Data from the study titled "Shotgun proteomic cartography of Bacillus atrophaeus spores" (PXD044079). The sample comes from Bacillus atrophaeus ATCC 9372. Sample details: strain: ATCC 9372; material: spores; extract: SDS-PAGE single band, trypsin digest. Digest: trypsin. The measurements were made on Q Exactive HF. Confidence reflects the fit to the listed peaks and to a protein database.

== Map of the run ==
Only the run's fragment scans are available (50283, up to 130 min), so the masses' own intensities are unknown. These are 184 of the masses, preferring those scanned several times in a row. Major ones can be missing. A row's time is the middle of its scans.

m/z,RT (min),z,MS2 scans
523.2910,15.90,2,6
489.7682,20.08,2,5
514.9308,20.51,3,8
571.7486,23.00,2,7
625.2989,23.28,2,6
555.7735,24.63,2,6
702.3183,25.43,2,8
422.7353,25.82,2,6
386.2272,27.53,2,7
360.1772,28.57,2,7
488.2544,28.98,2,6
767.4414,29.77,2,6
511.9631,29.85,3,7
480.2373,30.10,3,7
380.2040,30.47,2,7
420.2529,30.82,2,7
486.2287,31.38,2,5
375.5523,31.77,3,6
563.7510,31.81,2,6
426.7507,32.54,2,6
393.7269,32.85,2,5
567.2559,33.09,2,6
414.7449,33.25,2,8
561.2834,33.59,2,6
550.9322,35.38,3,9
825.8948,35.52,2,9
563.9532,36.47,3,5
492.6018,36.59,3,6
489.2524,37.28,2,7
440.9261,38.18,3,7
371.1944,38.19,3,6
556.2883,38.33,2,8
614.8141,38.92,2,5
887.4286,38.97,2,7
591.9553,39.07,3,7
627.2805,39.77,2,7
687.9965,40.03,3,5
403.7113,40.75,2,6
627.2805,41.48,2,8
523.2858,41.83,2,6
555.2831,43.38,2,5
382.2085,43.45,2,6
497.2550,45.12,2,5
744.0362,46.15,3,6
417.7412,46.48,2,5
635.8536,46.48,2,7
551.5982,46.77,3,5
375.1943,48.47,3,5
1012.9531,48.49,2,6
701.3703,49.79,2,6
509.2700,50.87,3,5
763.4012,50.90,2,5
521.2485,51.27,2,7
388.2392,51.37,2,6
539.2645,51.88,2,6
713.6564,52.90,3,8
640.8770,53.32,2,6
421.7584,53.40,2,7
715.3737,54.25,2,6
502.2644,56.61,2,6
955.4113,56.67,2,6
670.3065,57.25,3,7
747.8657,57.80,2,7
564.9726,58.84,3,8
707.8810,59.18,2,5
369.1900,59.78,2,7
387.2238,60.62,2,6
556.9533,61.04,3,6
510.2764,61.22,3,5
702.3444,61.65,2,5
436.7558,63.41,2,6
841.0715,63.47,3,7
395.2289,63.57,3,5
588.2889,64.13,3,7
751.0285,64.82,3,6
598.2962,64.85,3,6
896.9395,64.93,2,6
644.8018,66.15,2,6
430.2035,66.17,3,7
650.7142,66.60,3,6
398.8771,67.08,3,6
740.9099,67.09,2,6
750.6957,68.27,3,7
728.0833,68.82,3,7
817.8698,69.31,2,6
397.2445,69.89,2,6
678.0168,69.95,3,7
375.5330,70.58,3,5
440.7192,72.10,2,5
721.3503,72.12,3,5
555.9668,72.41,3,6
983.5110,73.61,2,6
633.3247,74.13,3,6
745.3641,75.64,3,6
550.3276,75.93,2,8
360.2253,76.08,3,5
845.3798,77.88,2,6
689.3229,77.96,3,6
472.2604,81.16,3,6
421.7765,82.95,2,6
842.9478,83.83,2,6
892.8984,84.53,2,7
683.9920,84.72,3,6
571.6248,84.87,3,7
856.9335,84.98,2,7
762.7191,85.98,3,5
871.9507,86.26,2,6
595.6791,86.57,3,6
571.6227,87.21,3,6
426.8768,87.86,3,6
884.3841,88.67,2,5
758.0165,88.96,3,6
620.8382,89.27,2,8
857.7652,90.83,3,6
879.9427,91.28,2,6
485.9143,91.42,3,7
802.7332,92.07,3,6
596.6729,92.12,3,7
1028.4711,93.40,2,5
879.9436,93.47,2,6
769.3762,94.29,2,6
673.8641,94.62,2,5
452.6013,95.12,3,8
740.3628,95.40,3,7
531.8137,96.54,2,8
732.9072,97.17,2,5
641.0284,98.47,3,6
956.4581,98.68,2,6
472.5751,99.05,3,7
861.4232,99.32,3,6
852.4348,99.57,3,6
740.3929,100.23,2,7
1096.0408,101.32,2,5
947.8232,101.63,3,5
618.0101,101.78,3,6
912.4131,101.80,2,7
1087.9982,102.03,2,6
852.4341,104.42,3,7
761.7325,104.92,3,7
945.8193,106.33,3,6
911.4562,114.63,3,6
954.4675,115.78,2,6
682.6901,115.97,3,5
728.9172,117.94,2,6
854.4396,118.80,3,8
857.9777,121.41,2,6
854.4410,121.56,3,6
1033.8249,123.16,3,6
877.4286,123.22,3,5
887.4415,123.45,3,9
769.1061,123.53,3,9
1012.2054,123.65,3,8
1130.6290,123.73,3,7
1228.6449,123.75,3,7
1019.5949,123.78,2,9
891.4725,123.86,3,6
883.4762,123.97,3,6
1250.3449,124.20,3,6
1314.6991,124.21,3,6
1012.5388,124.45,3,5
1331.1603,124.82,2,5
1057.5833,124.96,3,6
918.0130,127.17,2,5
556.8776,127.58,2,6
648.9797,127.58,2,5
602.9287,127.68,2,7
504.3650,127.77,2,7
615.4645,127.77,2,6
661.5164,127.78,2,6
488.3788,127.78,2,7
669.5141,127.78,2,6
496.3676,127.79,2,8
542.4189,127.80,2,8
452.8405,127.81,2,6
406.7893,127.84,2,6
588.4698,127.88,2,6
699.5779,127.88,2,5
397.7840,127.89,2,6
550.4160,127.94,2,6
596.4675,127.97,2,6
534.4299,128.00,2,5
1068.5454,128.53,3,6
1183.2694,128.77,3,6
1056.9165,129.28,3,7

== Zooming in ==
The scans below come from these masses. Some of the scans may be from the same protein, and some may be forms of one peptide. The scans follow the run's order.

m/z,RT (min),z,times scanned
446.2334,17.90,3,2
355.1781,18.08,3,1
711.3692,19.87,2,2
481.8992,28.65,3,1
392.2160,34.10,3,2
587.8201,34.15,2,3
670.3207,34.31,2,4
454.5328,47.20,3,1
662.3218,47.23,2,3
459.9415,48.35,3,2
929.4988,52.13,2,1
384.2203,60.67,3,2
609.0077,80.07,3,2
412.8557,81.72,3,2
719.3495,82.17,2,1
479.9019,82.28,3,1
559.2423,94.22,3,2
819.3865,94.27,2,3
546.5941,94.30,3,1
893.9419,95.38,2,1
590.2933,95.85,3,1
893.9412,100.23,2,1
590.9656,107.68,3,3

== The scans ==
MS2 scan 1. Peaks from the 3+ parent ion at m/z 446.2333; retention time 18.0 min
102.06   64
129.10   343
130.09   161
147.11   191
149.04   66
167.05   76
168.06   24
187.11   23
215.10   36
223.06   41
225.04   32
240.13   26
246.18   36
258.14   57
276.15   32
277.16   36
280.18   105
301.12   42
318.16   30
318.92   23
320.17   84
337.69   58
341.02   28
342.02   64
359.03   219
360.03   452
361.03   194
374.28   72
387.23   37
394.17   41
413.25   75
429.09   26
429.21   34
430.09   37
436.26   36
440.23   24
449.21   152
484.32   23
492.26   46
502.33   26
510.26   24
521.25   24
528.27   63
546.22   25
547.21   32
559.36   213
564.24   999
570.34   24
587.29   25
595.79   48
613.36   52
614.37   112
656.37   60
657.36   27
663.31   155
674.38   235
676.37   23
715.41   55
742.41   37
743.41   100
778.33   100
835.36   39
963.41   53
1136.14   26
Peak identities:
m/z 564.24: b4
m/z 129.10: y1-H2O
m/z 674.38: y6
m/z 559.36: y5
m/z 147.11: y1
m/z 130.09: y1-NH3
m/z 663.31: b5
m/z 449.21: b3
m/z 280.18: y5++
m/z 778.33: b6
m/z 320.17: b2
m/z 413.25: internal GQKV
m/z 374.28: y3
m/z 102.06: imm(E)
m/z 656.37: y6-H2O
m/z 337.69: y6++
m/z 963.41: b8
m/z 595.79: b10++
m/z 835.36: b7
m/z 387.23: y7++
m/z 246.18: y2
m/z 215.10: internal DV
m/z 429.21: internal DGQK
m/z 547.21: b4-NH3
m/z 657.36: y6-NH3
m/z 502.33: y4
m/z 440.23: parent-H2O+++
m/z 187.11: internal DV-CO
m/z 484.32: y4-H2O
Candidate: RYEDVDGQKVK (confident, 99%)

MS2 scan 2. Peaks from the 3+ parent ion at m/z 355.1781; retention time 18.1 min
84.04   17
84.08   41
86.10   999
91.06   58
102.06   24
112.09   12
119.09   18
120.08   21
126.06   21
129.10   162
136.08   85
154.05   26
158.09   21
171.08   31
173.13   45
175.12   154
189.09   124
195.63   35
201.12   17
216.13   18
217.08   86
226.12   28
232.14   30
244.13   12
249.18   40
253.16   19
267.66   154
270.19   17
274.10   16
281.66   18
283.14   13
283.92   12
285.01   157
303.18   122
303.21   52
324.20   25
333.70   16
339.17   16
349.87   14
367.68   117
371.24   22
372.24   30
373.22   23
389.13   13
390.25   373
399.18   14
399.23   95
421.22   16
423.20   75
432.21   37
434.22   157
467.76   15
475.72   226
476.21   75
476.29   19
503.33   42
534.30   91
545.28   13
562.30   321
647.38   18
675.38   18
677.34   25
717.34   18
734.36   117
Peak identities:
m/z 86.10: imm(L/I)
m/z 475.72: y9++
m/z 434.22: y4
m/z 175.12: y1
m/z 189.09: internal SE-CO
m/z 303.18: y3
m/z 367.68: y7++
m/z 734.36: y7
m/z 217.08: internal SE
m/z 423.20: y8-H2O++
m/z 173.13: a2
m/z 84.08: imm(K-NH3)
m/z 432.21: y8++
m/z 232.14: y2
m/z 677.34: y6
m/z 102.06: imm(E)
m/z 158.09: y1-NH3
m/z 216.13: internal DK-CO
m/z 717.34: y7-NH3
m/z 281.66: y5++
m/z 84.04: imm(E-H2O)
m/z 201.12: b2
m/z 339.17: y6++
m/z 274.10: internal SEG
m/z 389.13: internal SEGD
m/z 112.09: imm(R-NH3)
m/z 244.13: internal DK
Candidate: ISEGDKMAGR (confident, 99%)
Further peaks fit a co-eluting peptide: IREYISKR, 3+, precursor 355.54. Ions: b2 270.19, y2 303.21, y3 390.25, b3 399.23, y4 503.33, b4 562.30, b5 675.38

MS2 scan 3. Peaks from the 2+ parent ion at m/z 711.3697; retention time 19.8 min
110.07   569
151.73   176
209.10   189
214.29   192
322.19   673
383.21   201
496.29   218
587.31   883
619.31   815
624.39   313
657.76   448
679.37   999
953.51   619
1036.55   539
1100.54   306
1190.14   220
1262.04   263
Peak identities:
m/z 679.37: parent-CH4SO++
m/z 587.31: y10-CH4SO++
m/z 619.31: y10++
m/z 322.19: b3
m/z 953.51: y8
m/z 110.07: imm(H)
m/z 1036.55: y9-CH4SO
m/z 624.39: y5
m/z 1100.54: y9
m/z 496.29: y4
m/z 383.21: y3
m/z 209.10: internal AH
Candidate: LAHM[+15.9949]VDDKLHAR (confident, 99%)

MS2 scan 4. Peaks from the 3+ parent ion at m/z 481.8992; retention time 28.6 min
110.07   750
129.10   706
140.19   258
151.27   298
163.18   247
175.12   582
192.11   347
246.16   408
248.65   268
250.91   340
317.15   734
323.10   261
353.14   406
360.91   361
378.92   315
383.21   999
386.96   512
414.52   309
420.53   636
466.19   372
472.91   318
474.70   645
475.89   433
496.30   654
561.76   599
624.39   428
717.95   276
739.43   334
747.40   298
Against scan 3, this peptide measures about 21.95 Da heavier. The peaks in common include that scan's y3, y4 and y5.
Peak identities:
m/z 383.21: y3
m/z 110.07: imm(H)
m/z 496.30: y4
m/z 474.70: b8++
m/z 420.53: y10+++
m/z 561.76: y9++
m/z 175.12: y1
m/z 475.89: parent-H2O+++
m/z 624.39: y5
m/z 246.16: y2
m/z 353.14: b6++
m/z 466.19: b8-NH3++
m/z 192.11: y3++
m/z 739.43: y6
m/z 248.65: y4++
Candidate: LAHMVDDKLHAR and a calcium ion in place of two protons (+37.947 Da), position not fixed by the fragments (fairly confident, 90%)

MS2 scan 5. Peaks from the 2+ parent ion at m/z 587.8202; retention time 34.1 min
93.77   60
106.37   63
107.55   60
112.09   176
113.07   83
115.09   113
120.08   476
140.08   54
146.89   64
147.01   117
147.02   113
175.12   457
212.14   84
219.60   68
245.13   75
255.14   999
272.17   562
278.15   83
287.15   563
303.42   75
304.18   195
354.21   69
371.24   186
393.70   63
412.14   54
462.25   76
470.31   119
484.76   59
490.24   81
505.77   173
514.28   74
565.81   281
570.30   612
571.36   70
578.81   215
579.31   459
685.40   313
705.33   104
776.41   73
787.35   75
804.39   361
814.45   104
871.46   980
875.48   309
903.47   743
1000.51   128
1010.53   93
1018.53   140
Peak identities:
m/z 255.14: y2-NH3
m/z 871.46: y8
m/z 903.47: b8
m/z 287.15: b2-NH3
m/z 272.17: y2
m/z 120.08: imm(F)
m/z 579.31: parent-NH3++
m/z 175.12: y1
m/z 804.39: b7
m/z 685.40: y6
m/z 578.81: parent-H2O++
m/z 304.18: b2
m/z 371.24: y3
m/z 112.09: imm(R-NH3)
m/z 505.77: y9-NH3++
m/z 1000.51: b9
m/z 470.31: y4
m/z 705.33: b6
m/z 814.45: y7
m/z 1010.53: y9-NH3
m/z 490.24: b4
m/z 462.25: a4
m/z 514.28: y9++
m/z 571.36: y5
m/z 354.21: y3-NH3
m/z 393.70: b7-H2O++
Candidate: FRGENTVVPR (confident, 99%)

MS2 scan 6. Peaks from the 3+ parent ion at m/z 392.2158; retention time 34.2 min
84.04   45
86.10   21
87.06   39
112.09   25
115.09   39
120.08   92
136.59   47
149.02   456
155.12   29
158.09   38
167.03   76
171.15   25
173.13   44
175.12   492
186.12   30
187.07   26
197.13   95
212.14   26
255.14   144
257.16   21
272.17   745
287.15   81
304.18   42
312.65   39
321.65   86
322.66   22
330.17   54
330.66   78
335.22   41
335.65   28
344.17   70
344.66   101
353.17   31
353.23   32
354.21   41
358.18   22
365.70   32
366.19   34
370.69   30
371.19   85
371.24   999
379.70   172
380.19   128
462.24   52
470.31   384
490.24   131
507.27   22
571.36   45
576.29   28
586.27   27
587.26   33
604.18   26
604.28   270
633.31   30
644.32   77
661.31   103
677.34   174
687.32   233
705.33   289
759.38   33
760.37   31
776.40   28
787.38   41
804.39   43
The same neutral mass as scan 5, in a different charge state and at about the same time. The peaks in common include scan 5's b4, b6, b7, y1, y2, y3, y4 and y5.
Peak identities:
m/z 371.24: y3
m/z 272.17: y2
m/z 175.12: y1
m/z 470.31: y4
m/z 705.33: b6
m/z 604.28: b5
m/z 687.32: b6-H2O
m/z 677.34: a6
m/z 255.14: y2-NH3
m/z 490.24: b4
m/z 344.66: b6-NH3++
m/z 197.13: internal VP
m/z 120.08: imm(F)
m/z 287.15: b2-NH3
m/z 462.24: a4
m/z 136.59: y2++
m/z 84.04: imm(E-H2O)
m/z 571.36: y5
m/z 804.39: b7
m/z 304.18: b2
m/z 354.21: y3-NH3
m/z 787.38: b7-NH3
m/z 87.06: imm(N)
m/z 158.09: y1-NH3
m/z 587.26: b5-NH3
m/z 353.23: y3-H2O
m/z 353.17: b6++
m/z 186.12: y3++
m/z 576.29: a5
m/z 776.40: a7
m/z 586.27: b5-H2O
m/z 187.07: internal GE
m/z 112.09: imm(R-NH3)
Candidate: FRGENTVVPR (confident, 99%)

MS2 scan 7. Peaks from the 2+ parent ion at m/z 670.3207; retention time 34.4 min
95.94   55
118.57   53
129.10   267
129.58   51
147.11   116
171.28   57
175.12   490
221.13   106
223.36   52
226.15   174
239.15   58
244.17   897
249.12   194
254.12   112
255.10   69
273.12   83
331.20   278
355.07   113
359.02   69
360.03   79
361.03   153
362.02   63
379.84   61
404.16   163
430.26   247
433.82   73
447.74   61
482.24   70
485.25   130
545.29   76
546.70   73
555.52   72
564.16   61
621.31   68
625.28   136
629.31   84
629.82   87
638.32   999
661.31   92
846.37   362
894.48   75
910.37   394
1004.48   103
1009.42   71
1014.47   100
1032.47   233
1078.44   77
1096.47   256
Peak identities:
m/z 638.32: parent-CH4SO++
m/z 244.17: y2
m/z 910.37: b7
m/z 846.37: b7-CH4SO
m/z 331.20: y3
m/z 129.10: y1-H2O
m/z 1096.47: b9
m/z 430.26: y4
m/z 1032.47: b9-CH4SO
m/z 226.15: y2-H2O
m/z 485.25: b4
m/z 147.11: y1
m/z 254.12: b2-NH3
m/z 661.31: parent-H2O++
m/z 545.29: y5
Candidate: NRVDYM[+15.9949]DVSPK (confident, 99%)

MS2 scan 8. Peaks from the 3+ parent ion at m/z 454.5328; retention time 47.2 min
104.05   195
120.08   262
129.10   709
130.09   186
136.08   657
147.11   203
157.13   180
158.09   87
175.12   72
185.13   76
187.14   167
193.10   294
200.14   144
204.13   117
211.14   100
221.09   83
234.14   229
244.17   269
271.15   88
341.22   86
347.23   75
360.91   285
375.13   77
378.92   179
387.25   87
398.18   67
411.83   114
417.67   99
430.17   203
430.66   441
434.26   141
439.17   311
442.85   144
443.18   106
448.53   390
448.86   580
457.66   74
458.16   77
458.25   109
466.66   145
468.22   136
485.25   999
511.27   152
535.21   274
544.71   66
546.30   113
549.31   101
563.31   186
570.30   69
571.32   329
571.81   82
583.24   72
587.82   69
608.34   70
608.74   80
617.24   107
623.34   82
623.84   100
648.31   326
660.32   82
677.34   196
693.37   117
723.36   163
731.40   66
Against scan 7, this peptide measures about 21.95 Da heavier. Recurring here: that scan's b4, y1 and y2.
Peak identities:
m/z 485.25: b4
m/z 129.10: y1-H2O
m/z 136.08: imm(Y)
m/z 448.86: parent-NH3+++
m/z 430.66: y7-NH3++
m/z 448.53: parent-H2O+++
m/z 648.31: b5
m/z 439.17: y7++
m/z 244.17: y2
m/z 430.17: y7-H2O++
m/z 147.11: y1
m/z 104.05: imm(M)
m/z 130.09: y1-NH3
m/z 466.66: b7++
m/z 468.22: b4-NH3
m/z 271.15: b2
m/z 458.16: b7-NH3++
m/z 457.66: b7-H2O++
m/z 583.24: y5
Candidate: NRVDYMDVSPK with a calcium ion in place of two protons (+37.947 Da) (unlocalised) (fairly confident, 90%)

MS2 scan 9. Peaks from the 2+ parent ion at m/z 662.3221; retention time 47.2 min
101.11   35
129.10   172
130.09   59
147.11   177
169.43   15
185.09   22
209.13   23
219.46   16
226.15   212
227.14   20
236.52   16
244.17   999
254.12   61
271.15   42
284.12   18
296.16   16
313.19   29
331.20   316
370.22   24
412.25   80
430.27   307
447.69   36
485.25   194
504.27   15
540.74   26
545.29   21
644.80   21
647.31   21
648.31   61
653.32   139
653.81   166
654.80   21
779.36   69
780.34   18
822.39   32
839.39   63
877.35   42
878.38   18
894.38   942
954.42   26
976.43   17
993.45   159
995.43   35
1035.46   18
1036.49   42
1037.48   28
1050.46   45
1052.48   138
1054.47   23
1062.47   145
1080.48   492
Against scan 7, this peptide measures about 16.00 Da lighter. Shared peaks include that scan's b4, y1, y2, y3, y4 and y5. Moved by the same mass: that scan's b7 to 894.38, b9 to 1080.48.
Peak identities:
m/z 244.17: y2
m/z 894.38: b7
m/z 1080.48: b9
m/z 331.20: y3
m/z 430.27: y4
m/z 226.15: y2-H2O
m/z 485.25: b4
m/z 147.11: y1
m/z 129.10: y1-H2O
m/z 653.81: parent-NH3++
m/z 993.45: b8
m/z 1062.47: b9-H2O
m/z 653.32: parent-H2O++
m/z 1052.48: a9
m/z 412.25: y4-H2O
m/z 839.39: y7
m/z 254.12: b2-NH3
m/z 648.31: b5
m/z 130.09: y1-NH3
m/z 271.15: b2
m/z 877.35: b7-NH3
m/z 447.69: b7++
m/z 101.11: imm(K)
m/z 313.19: y3-H2O
m/z 954.42: y8
m/z 540.74: b9++
m/z 370.22: b3
m/z 185.09: internal SP
m/z 545.29: y5
m/z 227.14: y2-NH3
Candidate: NRVDYMDVSPK (confident, 99%)

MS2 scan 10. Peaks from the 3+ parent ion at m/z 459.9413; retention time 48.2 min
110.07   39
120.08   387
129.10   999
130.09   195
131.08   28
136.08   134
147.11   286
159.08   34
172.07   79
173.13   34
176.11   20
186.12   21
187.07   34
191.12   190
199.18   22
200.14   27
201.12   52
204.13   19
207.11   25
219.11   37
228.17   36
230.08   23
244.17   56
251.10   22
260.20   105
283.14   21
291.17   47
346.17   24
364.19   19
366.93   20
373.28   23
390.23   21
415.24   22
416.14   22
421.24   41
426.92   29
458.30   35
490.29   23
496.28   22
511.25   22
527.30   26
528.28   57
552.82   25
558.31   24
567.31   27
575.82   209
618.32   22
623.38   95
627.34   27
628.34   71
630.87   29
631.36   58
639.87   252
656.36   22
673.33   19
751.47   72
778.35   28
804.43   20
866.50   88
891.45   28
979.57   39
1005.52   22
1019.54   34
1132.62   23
Peak identities:
m/z 129.10: y1-H2O
m/z 147.11: y1
m/z 639.87: y11++
m/z 575.82: y10++
m/z 130.09: y1-NH3
m/z 191.12: b4-H2O++
m/z 136.08: imm(Y)
m/z 260.20: y2
m/z 623.38: y5
m/z 866.50: y7
m/z 172.07: internal GN
m/z 751.47: y6
m/z 631.36: y11-NH3++
m/z 201.12: internal SL
m/z 979.57: y8
m/z 228.17: b2
m/z 173.13: internal SL-CO
m/z 630.87: y11-H2O++
m/z 426.92: y11+++
m/z 627.34: b6
m/z 567.31: y10-NH3++
m/z 346.17: internal YSL-H2O
m/z 373.28: y3
m/z 1132.62: y10-H2O
m/z 490.29: y8++
m/z 1005.52: b9
m/z 251.10: internal YS
m/z 186.12: internal KG
m/z 364.19: internal YSL
Candidate: VKGNLDKYSLLK (confident, 99%)
Further peaks fit a co-eluting peptide: AFADDNITHVSGK, 3+, precursor 458.89. Ions: y2 204.13, b2 219.11, y3 291.17, y4 390.23, y5 527.30, y6 628.34

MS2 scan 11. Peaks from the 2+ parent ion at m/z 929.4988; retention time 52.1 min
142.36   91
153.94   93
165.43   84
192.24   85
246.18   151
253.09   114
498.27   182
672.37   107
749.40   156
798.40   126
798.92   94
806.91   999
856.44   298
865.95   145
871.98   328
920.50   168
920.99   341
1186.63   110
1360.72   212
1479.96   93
Peak identities:
m/z 806.91: b16++
m/z 920.99: parent-NH3++
m/z 871.98: y17++
m/z 856.44: b17++
m/z 1360.72: b14
m/z 498.27: y4
m/z 920.50: parent-H2O++
m/z 749.40: b15++
m/z 246.18: y2
m/z 798.40: b16-NH3++
m/z 253.09: internal HD
m/z 1186.63: y12
m/z 672.37: b6
Candidate: DTSLRVPHGGGGIIHDVK (fairly confident, 90%)

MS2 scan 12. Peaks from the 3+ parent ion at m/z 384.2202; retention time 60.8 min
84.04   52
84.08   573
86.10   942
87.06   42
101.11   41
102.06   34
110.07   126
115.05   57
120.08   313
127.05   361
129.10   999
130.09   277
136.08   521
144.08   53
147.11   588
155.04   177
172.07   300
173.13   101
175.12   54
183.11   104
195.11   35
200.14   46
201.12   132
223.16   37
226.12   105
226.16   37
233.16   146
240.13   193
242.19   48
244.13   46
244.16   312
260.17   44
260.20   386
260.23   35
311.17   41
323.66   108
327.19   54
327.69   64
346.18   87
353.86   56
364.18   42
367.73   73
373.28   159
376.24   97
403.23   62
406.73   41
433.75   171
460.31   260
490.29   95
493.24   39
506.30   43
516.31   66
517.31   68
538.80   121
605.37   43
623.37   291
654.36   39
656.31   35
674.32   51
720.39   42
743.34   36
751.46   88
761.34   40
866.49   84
Against scan 10, the neutral mass is about 227.16 Da lighter. Shared peaks include that scan's y1, y2, y3, y5, y6, y7 and y8++.
Peak identities:
m/z 129.10: y1-H2O
m/z 86.10: imm(L/I)
m/z 147.11: y1
m/z 84.08: imm(K-NH3)
m/z 136.08: imm(Y)
m/z 260.20: y2
m/z 172.07: b2
m/z 623.37: y5
m/z 130.09: y1-NH3
m/z 460.31: y4
m/z 155.04: b2-NH3
m/z 433.75: y7++
m/z 373.28: y3
m/z 201.12: internal SL
m/z 538.80: y9-NH3++
m/z 183.11: internal SL-H2O
m/z 173.13: internal SL-CO
m/z 376.24: y6++
m/z 490.29: y8++
m/z 751.46: y6
m/z 346.18: b6++
m/z 866.49: y7
m/z 367.73: y6-NH3++
m/z 144.08: a2
m/z 674.32: b6-NH3
m/z 242.19: y2-H2O
m/z 605.37: y5-H2O
m/z 364.18: internal YSL
m/z 87.06: imm(N)
m/z 101.11: imm(K)
m/z 761.34: b7-NH3
Candidate: GNLDKYSLLK (confident, 99%)

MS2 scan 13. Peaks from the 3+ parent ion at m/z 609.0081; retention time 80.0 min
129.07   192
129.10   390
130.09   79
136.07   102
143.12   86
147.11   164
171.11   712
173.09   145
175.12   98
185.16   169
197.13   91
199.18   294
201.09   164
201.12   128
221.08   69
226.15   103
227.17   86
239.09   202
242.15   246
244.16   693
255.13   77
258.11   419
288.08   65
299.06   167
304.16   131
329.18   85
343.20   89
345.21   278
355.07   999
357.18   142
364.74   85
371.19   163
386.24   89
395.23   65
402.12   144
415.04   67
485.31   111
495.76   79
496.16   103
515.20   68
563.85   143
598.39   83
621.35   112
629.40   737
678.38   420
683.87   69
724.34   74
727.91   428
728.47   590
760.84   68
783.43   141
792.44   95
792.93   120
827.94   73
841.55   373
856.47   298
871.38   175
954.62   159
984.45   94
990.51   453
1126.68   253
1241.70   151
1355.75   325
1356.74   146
Peak identities:
m/z 629.40: y6
m/z 171.11: b2
m/z 244.16: y2
m/z 728.47: y7
m/z 727.91: y14++
m/z 678.38: y13++
m/z 258.11: internal GAE
m/z 129.10: y1-H2O
m/z 841.55: y8
m/z 1355.75: y13
m/z 856.47: y17++
m/z 199.18: internal LL-CO
m/z 345.21: y3
m/z 1126.68: y11
m/z 242.15: b3
m/z 129.07: internal GA
m/z 871.38: b9
m/z 147.11: y1
m/z 201.09: internal AE
m/z 371.19: b4
m/z 954.62: y9
m/z 1241.70: y12
m/z 173.09: internal AE-CO
m/z 402.12: internal NDGD
m/z 563.85: y11++
m/z 357.18: internal GAEV
m/z 783.43: y15-H2O++
m/z 201.12: internal VT
m/z 792.93: y15++ 13C
m/z 621.35: y12++
m/z 226.15: y2-H2O
m/z 792.44: y15++
m/z 984.45: b10
m/z 386.24: internal GKVT
m/z 343.20: a4
m/z 227.17: internal LL
m/z 143.12: a2
m/z 364.74: y7++
m/z 130.09: y1-NH3
m/z 827.94: y16++
m/z 288.08: internal DGD
Candidate: IGAEVNDGDLLVGKVTPK (confident, 99%)

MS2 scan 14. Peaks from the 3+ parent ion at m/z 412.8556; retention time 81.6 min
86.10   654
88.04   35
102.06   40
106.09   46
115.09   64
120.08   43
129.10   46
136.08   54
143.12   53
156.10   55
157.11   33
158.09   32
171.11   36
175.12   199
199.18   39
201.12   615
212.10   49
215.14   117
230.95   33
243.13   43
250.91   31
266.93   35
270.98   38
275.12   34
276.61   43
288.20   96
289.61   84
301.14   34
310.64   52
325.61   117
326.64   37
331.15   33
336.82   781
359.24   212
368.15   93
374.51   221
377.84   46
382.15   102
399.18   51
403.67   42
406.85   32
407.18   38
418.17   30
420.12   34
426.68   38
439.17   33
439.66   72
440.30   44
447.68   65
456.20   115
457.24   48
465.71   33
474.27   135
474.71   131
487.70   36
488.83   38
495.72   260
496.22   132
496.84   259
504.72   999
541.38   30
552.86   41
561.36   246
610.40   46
Peak identities:
m/z 504.72: y9++
m/z 336.82: y9+++
m/z 86.10: imm(L/I)
m/z 201.12: a2
m/z 495.72: y9-H2O++
m/z 374.51: y10+++
m/z 359.24: y3
m/z 175.12: y1
m/z 474.27: y4
m/z 496.22: y9-NH3++
m/z 456.20: y8++
m/z 288.20: y2
m/z 447.68: y8-NH3++
m/z 399.18: y7++
m/z 212.10: internal PN
m/z 457.24: y4-NH3
m/z 407.18: parent-NH3+++
m/z 88.04: a1
m/z 157.11: y1-H2O
m/z 158.09: y1-NH3
Candidate: DIPNVGEDALR, carrying a calcium ion in place of two protons (+37.947 Da) at an undetermined site (fairly confident, 90%)

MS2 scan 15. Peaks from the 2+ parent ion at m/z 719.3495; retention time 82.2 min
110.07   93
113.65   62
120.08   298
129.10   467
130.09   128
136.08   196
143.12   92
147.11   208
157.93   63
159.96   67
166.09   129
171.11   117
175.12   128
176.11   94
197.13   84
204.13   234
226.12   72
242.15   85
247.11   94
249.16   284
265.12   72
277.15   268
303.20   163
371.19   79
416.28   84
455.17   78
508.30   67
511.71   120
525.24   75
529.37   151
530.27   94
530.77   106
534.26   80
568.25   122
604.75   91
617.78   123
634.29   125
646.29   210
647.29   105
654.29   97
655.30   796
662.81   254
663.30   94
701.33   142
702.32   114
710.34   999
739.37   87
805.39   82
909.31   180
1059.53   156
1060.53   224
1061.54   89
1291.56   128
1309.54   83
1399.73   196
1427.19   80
Against scan 13, this peptide measures about 387.32 Da lighter. Recurring here: that scan's b2, b3, b4 and y1. Shifted by that mass, divided by the ion's charge: that scan's y11 to 739.37 (y7 here), y14++ to 534.26 (y10++ here), y16++ to 634.29 (y12++ here), y17++ to 662.81 (y13++ here).
Peak identities:
m/z 710.34: parent-H2O++
m/z 129.10: y1-H2O
m/z 662.81: y13++
m/z 204.13: y2
m/z 147.11: y1
m/z 303.20: y3
m/z 529.37: y5
m/z 1291.56: b13
m/z 130.09: y1-NH3
m/z 634.29: y12++
m/z 171.11: b2
m/z 654.29: y13-NH3++
m/z 143.12: a2
m/z 739.37: y7
m/z 242.15: b3
m/z 416.28: y4
m/z 534.26: y10++
m/z 371.19: b4
Candidate: IGAEVNDGDLLVGK, carrying a calcium ion in place of two protons (+37.947 Da) at an undetermined site (fairly confident, 90%)

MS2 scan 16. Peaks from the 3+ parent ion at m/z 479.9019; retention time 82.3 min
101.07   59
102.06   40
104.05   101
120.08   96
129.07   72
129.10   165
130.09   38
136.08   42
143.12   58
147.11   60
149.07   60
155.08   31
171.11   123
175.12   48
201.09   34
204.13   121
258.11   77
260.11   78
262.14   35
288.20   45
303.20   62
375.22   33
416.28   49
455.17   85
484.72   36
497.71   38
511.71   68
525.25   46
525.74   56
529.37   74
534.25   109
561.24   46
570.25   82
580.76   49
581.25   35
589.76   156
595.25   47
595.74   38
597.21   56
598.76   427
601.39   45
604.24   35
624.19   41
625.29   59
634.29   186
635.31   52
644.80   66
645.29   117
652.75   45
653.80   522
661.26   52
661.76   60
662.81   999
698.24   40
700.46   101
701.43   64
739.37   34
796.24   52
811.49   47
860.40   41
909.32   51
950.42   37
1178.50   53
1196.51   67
Same neutral mass as scan 15, at another charge and at about the same time. Shared peaks include that scan's y2, y3, y4, y5, y7, y10++, y12++ and y13++.
Peak identities:
m/z 662.81: y13++
m/z 653.80: y13-H2O++
m/z 634.29: y12++
m/z 129.10: y1-H2O
m/z 171.11: b2
m/z 204.13: y2
m/z 534.25: y10++
m/z 258.11: internal GAE
m/z 529.37: y5
m/z 129.07: internal GA
m/z 303.20: y3
m/z 147.11: y1
m/z 101.07: internal GA-CO
m/z 625.29: y12-H2O++
m/z 143.12: a2
m/z 525.74: y10-NH3++
m/z 909.32: b9
m/z 416.28: y4
m/z 525.25: y10-H2O++
m/z 102.06: imm(E)
m/z 130.09: y1-NH3
m/z 950.42: y9-H2O
m/z 484.72: y9++
m/z 201.09: internal AE
m/z 739.37: y7
Candidate: IGAEVNDGDLLVGK with a calcium ion in place of two protons (+37.947 Da) (unlocalised) (fairly confident, 90%)

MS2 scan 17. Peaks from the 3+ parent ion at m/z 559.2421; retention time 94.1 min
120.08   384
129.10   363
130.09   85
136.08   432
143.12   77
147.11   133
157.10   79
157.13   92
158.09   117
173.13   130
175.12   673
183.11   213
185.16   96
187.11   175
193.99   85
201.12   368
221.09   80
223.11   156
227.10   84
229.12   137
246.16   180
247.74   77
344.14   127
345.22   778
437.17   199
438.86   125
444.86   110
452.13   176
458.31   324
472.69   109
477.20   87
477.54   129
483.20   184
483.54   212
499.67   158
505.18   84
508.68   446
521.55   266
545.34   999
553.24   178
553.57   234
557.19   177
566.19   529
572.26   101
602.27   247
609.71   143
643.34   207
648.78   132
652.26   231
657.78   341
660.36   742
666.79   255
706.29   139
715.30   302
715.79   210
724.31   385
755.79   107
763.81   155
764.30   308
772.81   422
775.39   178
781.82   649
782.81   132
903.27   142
Peak identities:
m/z 545.34: y5
m/z 345.22: y3
m/z 660.36: y6
m/z 175.12: y1
m/z 781.82: y14++
m/z 772.81: y14-H2O++
m/z 724.31: y13++
m/z 120.08: imm(F)
m/z 201.12: a2
m/z 657.78: y12-H2O++
m/z 458.31: y4
m/z 764.30: b7
m/z 715.30: y13-H2O++
m/z 521.55: y14+++
m/z 666.79: y12++
m/z 602.27: y11++
m/z 553.57: parent-H2O+++ 13C
m/z 483.54: y13+++ 13C
m/z 715.79: y13-NH3++
m/z 643.34: y6-NH3
m/z 483.20: y13+++
m/z 246.16: y2
m/z 553.24: parent-H2O+++
m/z 229.12: b2
m/z 344.14: b3
m/z 158.09: y1-NH3
m/z 444.86: y12+++
Candidate: LDDEGSFVDDSIVAR, carrying a calcium ion in place of two protons (+37.947 Da) at an undetermined site (fairly confident, 90%)

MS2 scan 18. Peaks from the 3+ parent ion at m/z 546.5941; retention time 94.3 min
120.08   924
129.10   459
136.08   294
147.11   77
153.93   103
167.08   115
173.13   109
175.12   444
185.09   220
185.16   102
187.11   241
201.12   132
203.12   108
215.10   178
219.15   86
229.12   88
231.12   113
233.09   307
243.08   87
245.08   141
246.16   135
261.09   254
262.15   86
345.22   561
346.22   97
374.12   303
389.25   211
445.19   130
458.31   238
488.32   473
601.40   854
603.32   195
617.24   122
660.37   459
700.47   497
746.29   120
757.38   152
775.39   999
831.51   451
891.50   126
Against scan 17, this peptide measures about 37.94 Da lighter. Recurring here: scan 17's b2, y1, y2, y3, y4 and y6.
Peak identities:
m/z 775.39: y7
m/z 120.08: imm(F)
m/z 345.22: y3
m/z 660.37: y6
m/z 175.12: y1
m/z 187.11: internal VD-CO
m/z 458.31: y4
m/z 215.10: internal VD
m/z 757.38: y7-H2O
m/z 245.08: internal DE
m/z 246.16: y2
m/z 201.12: a2
m/z 617.24: b6
m/z 746.29: b7-H2O
m/z 229.12: b2
Candidate: LDDEGSFVDDSIVAR (confident, 99%)

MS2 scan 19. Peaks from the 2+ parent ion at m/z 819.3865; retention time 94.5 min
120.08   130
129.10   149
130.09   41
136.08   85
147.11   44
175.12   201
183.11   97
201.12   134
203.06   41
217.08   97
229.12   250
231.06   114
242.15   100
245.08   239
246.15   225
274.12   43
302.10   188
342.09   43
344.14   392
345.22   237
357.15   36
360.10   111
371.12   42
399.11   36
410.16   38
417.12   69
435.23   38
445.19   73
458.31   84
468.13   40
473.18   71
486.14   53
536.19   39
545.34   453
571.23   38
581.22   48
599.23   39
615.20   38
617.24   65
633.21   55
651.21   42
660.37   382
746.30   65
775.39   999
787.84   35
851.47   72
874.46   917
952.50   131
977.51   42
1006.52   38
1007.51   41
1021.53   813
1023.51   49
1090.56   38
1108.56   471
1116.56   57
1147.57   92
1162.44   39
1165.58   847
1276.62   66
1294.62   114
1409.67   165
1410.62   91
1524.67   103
The same neutral mass as scan 18, in a different charge state and at about the same time. Recurring here: scan 18's b2, b6, y1, y2, y3, y4, y6 and y7.
Peak identities:
m/z 775.39: y7
m/z 874.46: y8
m/z 1165.58: y11
m/z 1021.53: y9
m/z 1108.56: y10
m/z 545.34: y5
m/z 344.14: b3
m/z 660.37: y6
m/z 229.12: b2
m/z 245.08: internal DE
m/z 345.22: y3
m/z 246.15: y2
m/z 175.12: y1
m/z 302.10: internal DEG
m/z 1409.67: y13
m/z 201.12: a2
m/z 120.08: imm(F)
m/z 1294.62: y12
m/z 231.06: internal DD
m/z 360.10: internal DDE
m/z 1524.67: y14
m/z 217.08: internal DE-CO
m/z 1147.57: y11-H2O
m/z 458.31: y4
m/z 445.19: a4
m/z 473.18: b4
m/z 417.12: internal DDEG
m/z 1276.62: y12-H2O
m/z 617.24: b6
m/z 746.30: b7-H2O
m/z 342.09: internal DDE-H2O
m/z 203.06: internal DS
m/z 599.23: b6-H2O
m/z 1090.56: y10-H2O
Candidate: LDDEGSFVDDSIVAR (confident, 99%)

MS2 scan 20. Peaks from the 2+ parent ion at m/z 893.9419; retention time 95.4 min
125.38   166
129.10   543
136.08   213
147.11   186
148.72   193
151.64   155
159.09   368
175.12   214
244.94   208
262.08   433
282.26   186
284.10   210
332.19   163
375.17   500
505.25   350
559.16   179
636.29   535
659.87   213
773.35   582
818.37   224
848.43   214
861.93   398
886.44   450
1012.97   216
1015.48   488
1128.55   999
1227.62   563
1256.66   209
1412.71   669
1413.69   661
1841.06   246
Peak identities:
m/z 1128.55: y10
m/z 1412.71: y13
m/z 773.35: y7
m/z 1227.62: y11
m/z 636.29: y6
m/z 375.17: b3
m/z 1015.48: y9
m/z 886.44: y8
m/z 262.08: b2
m/z 505.25: y5
m/z 175.12: y1
Candidate: M[+15.9949]NIGQVLELHMGMAAR (confident, 99%)

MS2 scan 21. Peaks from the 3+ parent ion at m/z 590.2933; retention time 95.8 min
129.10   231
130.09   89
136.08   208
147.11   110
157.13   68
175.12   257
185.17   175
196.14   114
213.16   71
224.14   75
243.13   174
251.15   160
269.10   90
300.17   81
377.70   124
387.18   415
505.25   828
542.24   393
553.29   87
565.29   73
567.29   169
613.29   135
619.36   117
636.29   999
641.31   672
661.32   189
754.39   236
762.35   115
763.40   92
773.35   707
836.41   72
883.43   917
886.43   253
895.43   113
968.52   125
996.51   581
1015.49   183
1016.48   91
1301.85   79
Peak identities: nothing assigned
Candidate: no confident match

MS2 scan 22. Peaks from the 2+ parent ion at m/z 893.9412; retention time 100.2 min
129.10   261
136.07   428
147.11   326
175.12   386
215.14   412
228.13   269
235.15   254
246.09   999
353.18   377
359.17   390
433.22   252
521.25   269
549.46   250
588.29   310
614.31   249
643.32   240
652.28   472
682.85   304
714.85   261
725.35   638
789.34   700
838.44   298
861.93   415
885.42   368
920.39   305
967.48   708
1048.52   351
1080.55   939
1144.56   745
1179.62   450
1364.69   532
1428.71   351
Peak identities:
m/z 246.09: b2
m/z 1080.55: y10-CH4SO
m/z 1144.56: y10
m/z 967.48: y9-CH4SO
m/z 789.34: y7
m/z 725.35: y7-CH4SO
m/z 652.28: y6
m/z 1179.62: y11-CH4SO
m/z 861.93: parent-CH4SO++
m/z 359.17: b3
m/z 175.12: y1
m/z 885.42: parent-NH3++
m/z 1428.71: y13
m/z 588.29: y6-CH4SO
m/z 521.25: y5
m/z 714.85: y13++
m/z 643.32: b6
Candidate: MNIGQVLELHMGM[+15.9949]AAR (fairly confident, 85%)

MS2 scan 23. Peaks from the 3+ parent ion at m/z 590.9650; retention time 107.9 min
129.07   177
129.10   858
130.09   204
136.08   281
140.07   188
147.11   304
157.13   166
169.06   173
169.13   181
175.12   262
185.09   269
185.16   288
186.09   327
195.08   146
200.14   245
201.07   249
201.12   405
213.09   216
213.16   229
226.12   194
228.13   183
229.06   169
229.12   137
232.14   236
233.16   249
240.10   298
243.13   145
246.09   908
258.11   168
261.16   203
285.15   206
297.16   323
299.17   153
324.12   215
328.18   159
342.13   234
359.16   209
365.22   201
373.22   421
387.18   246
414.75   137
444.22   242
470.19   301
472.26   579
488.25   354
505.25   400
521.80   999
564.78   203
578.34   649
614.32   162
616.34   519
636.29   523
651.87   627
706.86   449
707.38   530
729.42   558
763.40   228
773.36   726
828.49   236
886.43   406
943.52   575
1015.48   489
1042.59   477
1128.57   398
Against scan 22, the neutral mass is about 15.99 Da lighter. Recurring here: scan 22's b2 and y1. Shifted by that mass, divided by the ion's charge: that scan's y5 to 505.25, y6 to 636.29, y7 to 773.36, y10 to 1128.57, y13++ to 706.86.
Peak identities:
m/z 246.09: b2
m/z 773.36: y7
m/z 636.29: y6
m/z 1015.48: y9
m/z 706.86: y13++
m/z 886.43: y8
m/z 505.25: y5
m/z 1128.57: y10
m/z 175.12: y1
m/z 387.18: y7++
m/z 763.40: y14++
m/z 285.15: internal NIG
m/z 564.78: y10++
m/z 229.06: b2-NH3
m/z 614.32: y11++
m/z 299.17: internal IGQ
Candidate: MNIGQVLELHMGMAAR (confident, 99%)

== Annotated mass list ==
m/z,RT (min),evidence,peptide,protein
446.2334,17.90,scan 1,RYEDVDGQKVK,rpoB
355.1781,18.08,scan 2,ISEGDKMAGR,rpoB
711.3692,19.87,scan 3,LAHM[+15.9949]VDDKLHAR,rpoB
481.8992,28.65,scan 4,LAHMVDDKLHAR with a calcium ion in place of two protons (+37.947 Da) (unlocalised),rpoB
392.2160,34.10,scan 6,FRGENTVVPR,rpoB
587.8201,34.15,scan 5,FRGENTVVPR,rpoB
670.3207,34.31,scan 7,NRVDYM[+15.9949]DVSPK,rpoB
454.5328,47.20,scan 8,NRVDYMDVSPK with a calcium ion in place of two protons (+37.947 Da) (unlocalised),rpoB
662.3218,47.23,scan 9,NRVDYMDVSPK,rpoB
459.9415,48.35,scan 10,VKGNLDKYSLLK,rpoB
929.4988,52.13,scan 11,DTSLRVPHGGGGIIHDVK,rpoB
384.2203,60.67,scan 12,GNLDKYSLLK,rpoB
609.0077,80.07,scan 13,IGAEVNDGDLLVGKVTPK,rpoB
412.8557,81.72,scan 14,DIPNVGEDALR with a calcium ion in place of two protons (+37.947 Da) (unlocalised),rpoB
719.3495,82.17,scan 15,"IGAEVNDGDLLVGK plus a calcium ion in place of two protons (+37.947 Da), site not determined",rpoB
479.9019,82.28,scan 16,IGAEVNDGDLLVGK + a calcium ion in place of two protons (+37.947 Da) (site open),rpoB
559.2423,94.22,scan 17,LDDEGSFVDDSIVAR + a calcium ion in place of two protons (+37.947 Da) (site open),rpoB
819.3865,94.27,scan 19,LDDEGSFVDDSIVAR,rpoB
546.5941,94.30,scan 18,LDDEGSFVDDSIVAR,rpoB
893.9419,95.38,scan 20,M[+15.9949]NIGQVLELHMGMAAR,rpoB
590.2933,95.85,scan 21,unknown,-
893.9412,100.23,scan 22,MNIGQVLELHMGM[+15.9949]AAR,rpoB
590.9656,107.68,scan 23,MNIGQVLELHMGMAAR,rpoB

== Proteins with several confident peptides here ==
- Scans 1, 2, 3, 4, 5, 6, 7, 8, 9, 10, 11, 12, 13, 14, 15, 16, 17, 18, 19, 20, 22 and 23: 13 peptides of DNA-directed RNA polymerase subunit beta (rpoB, A0ABM5M3Q1). These scans cover residues 581-616, 694-714, 812-822, 832-849, 874-891, 919-928, 966-981 and 1040-1051 of its 1194 residues.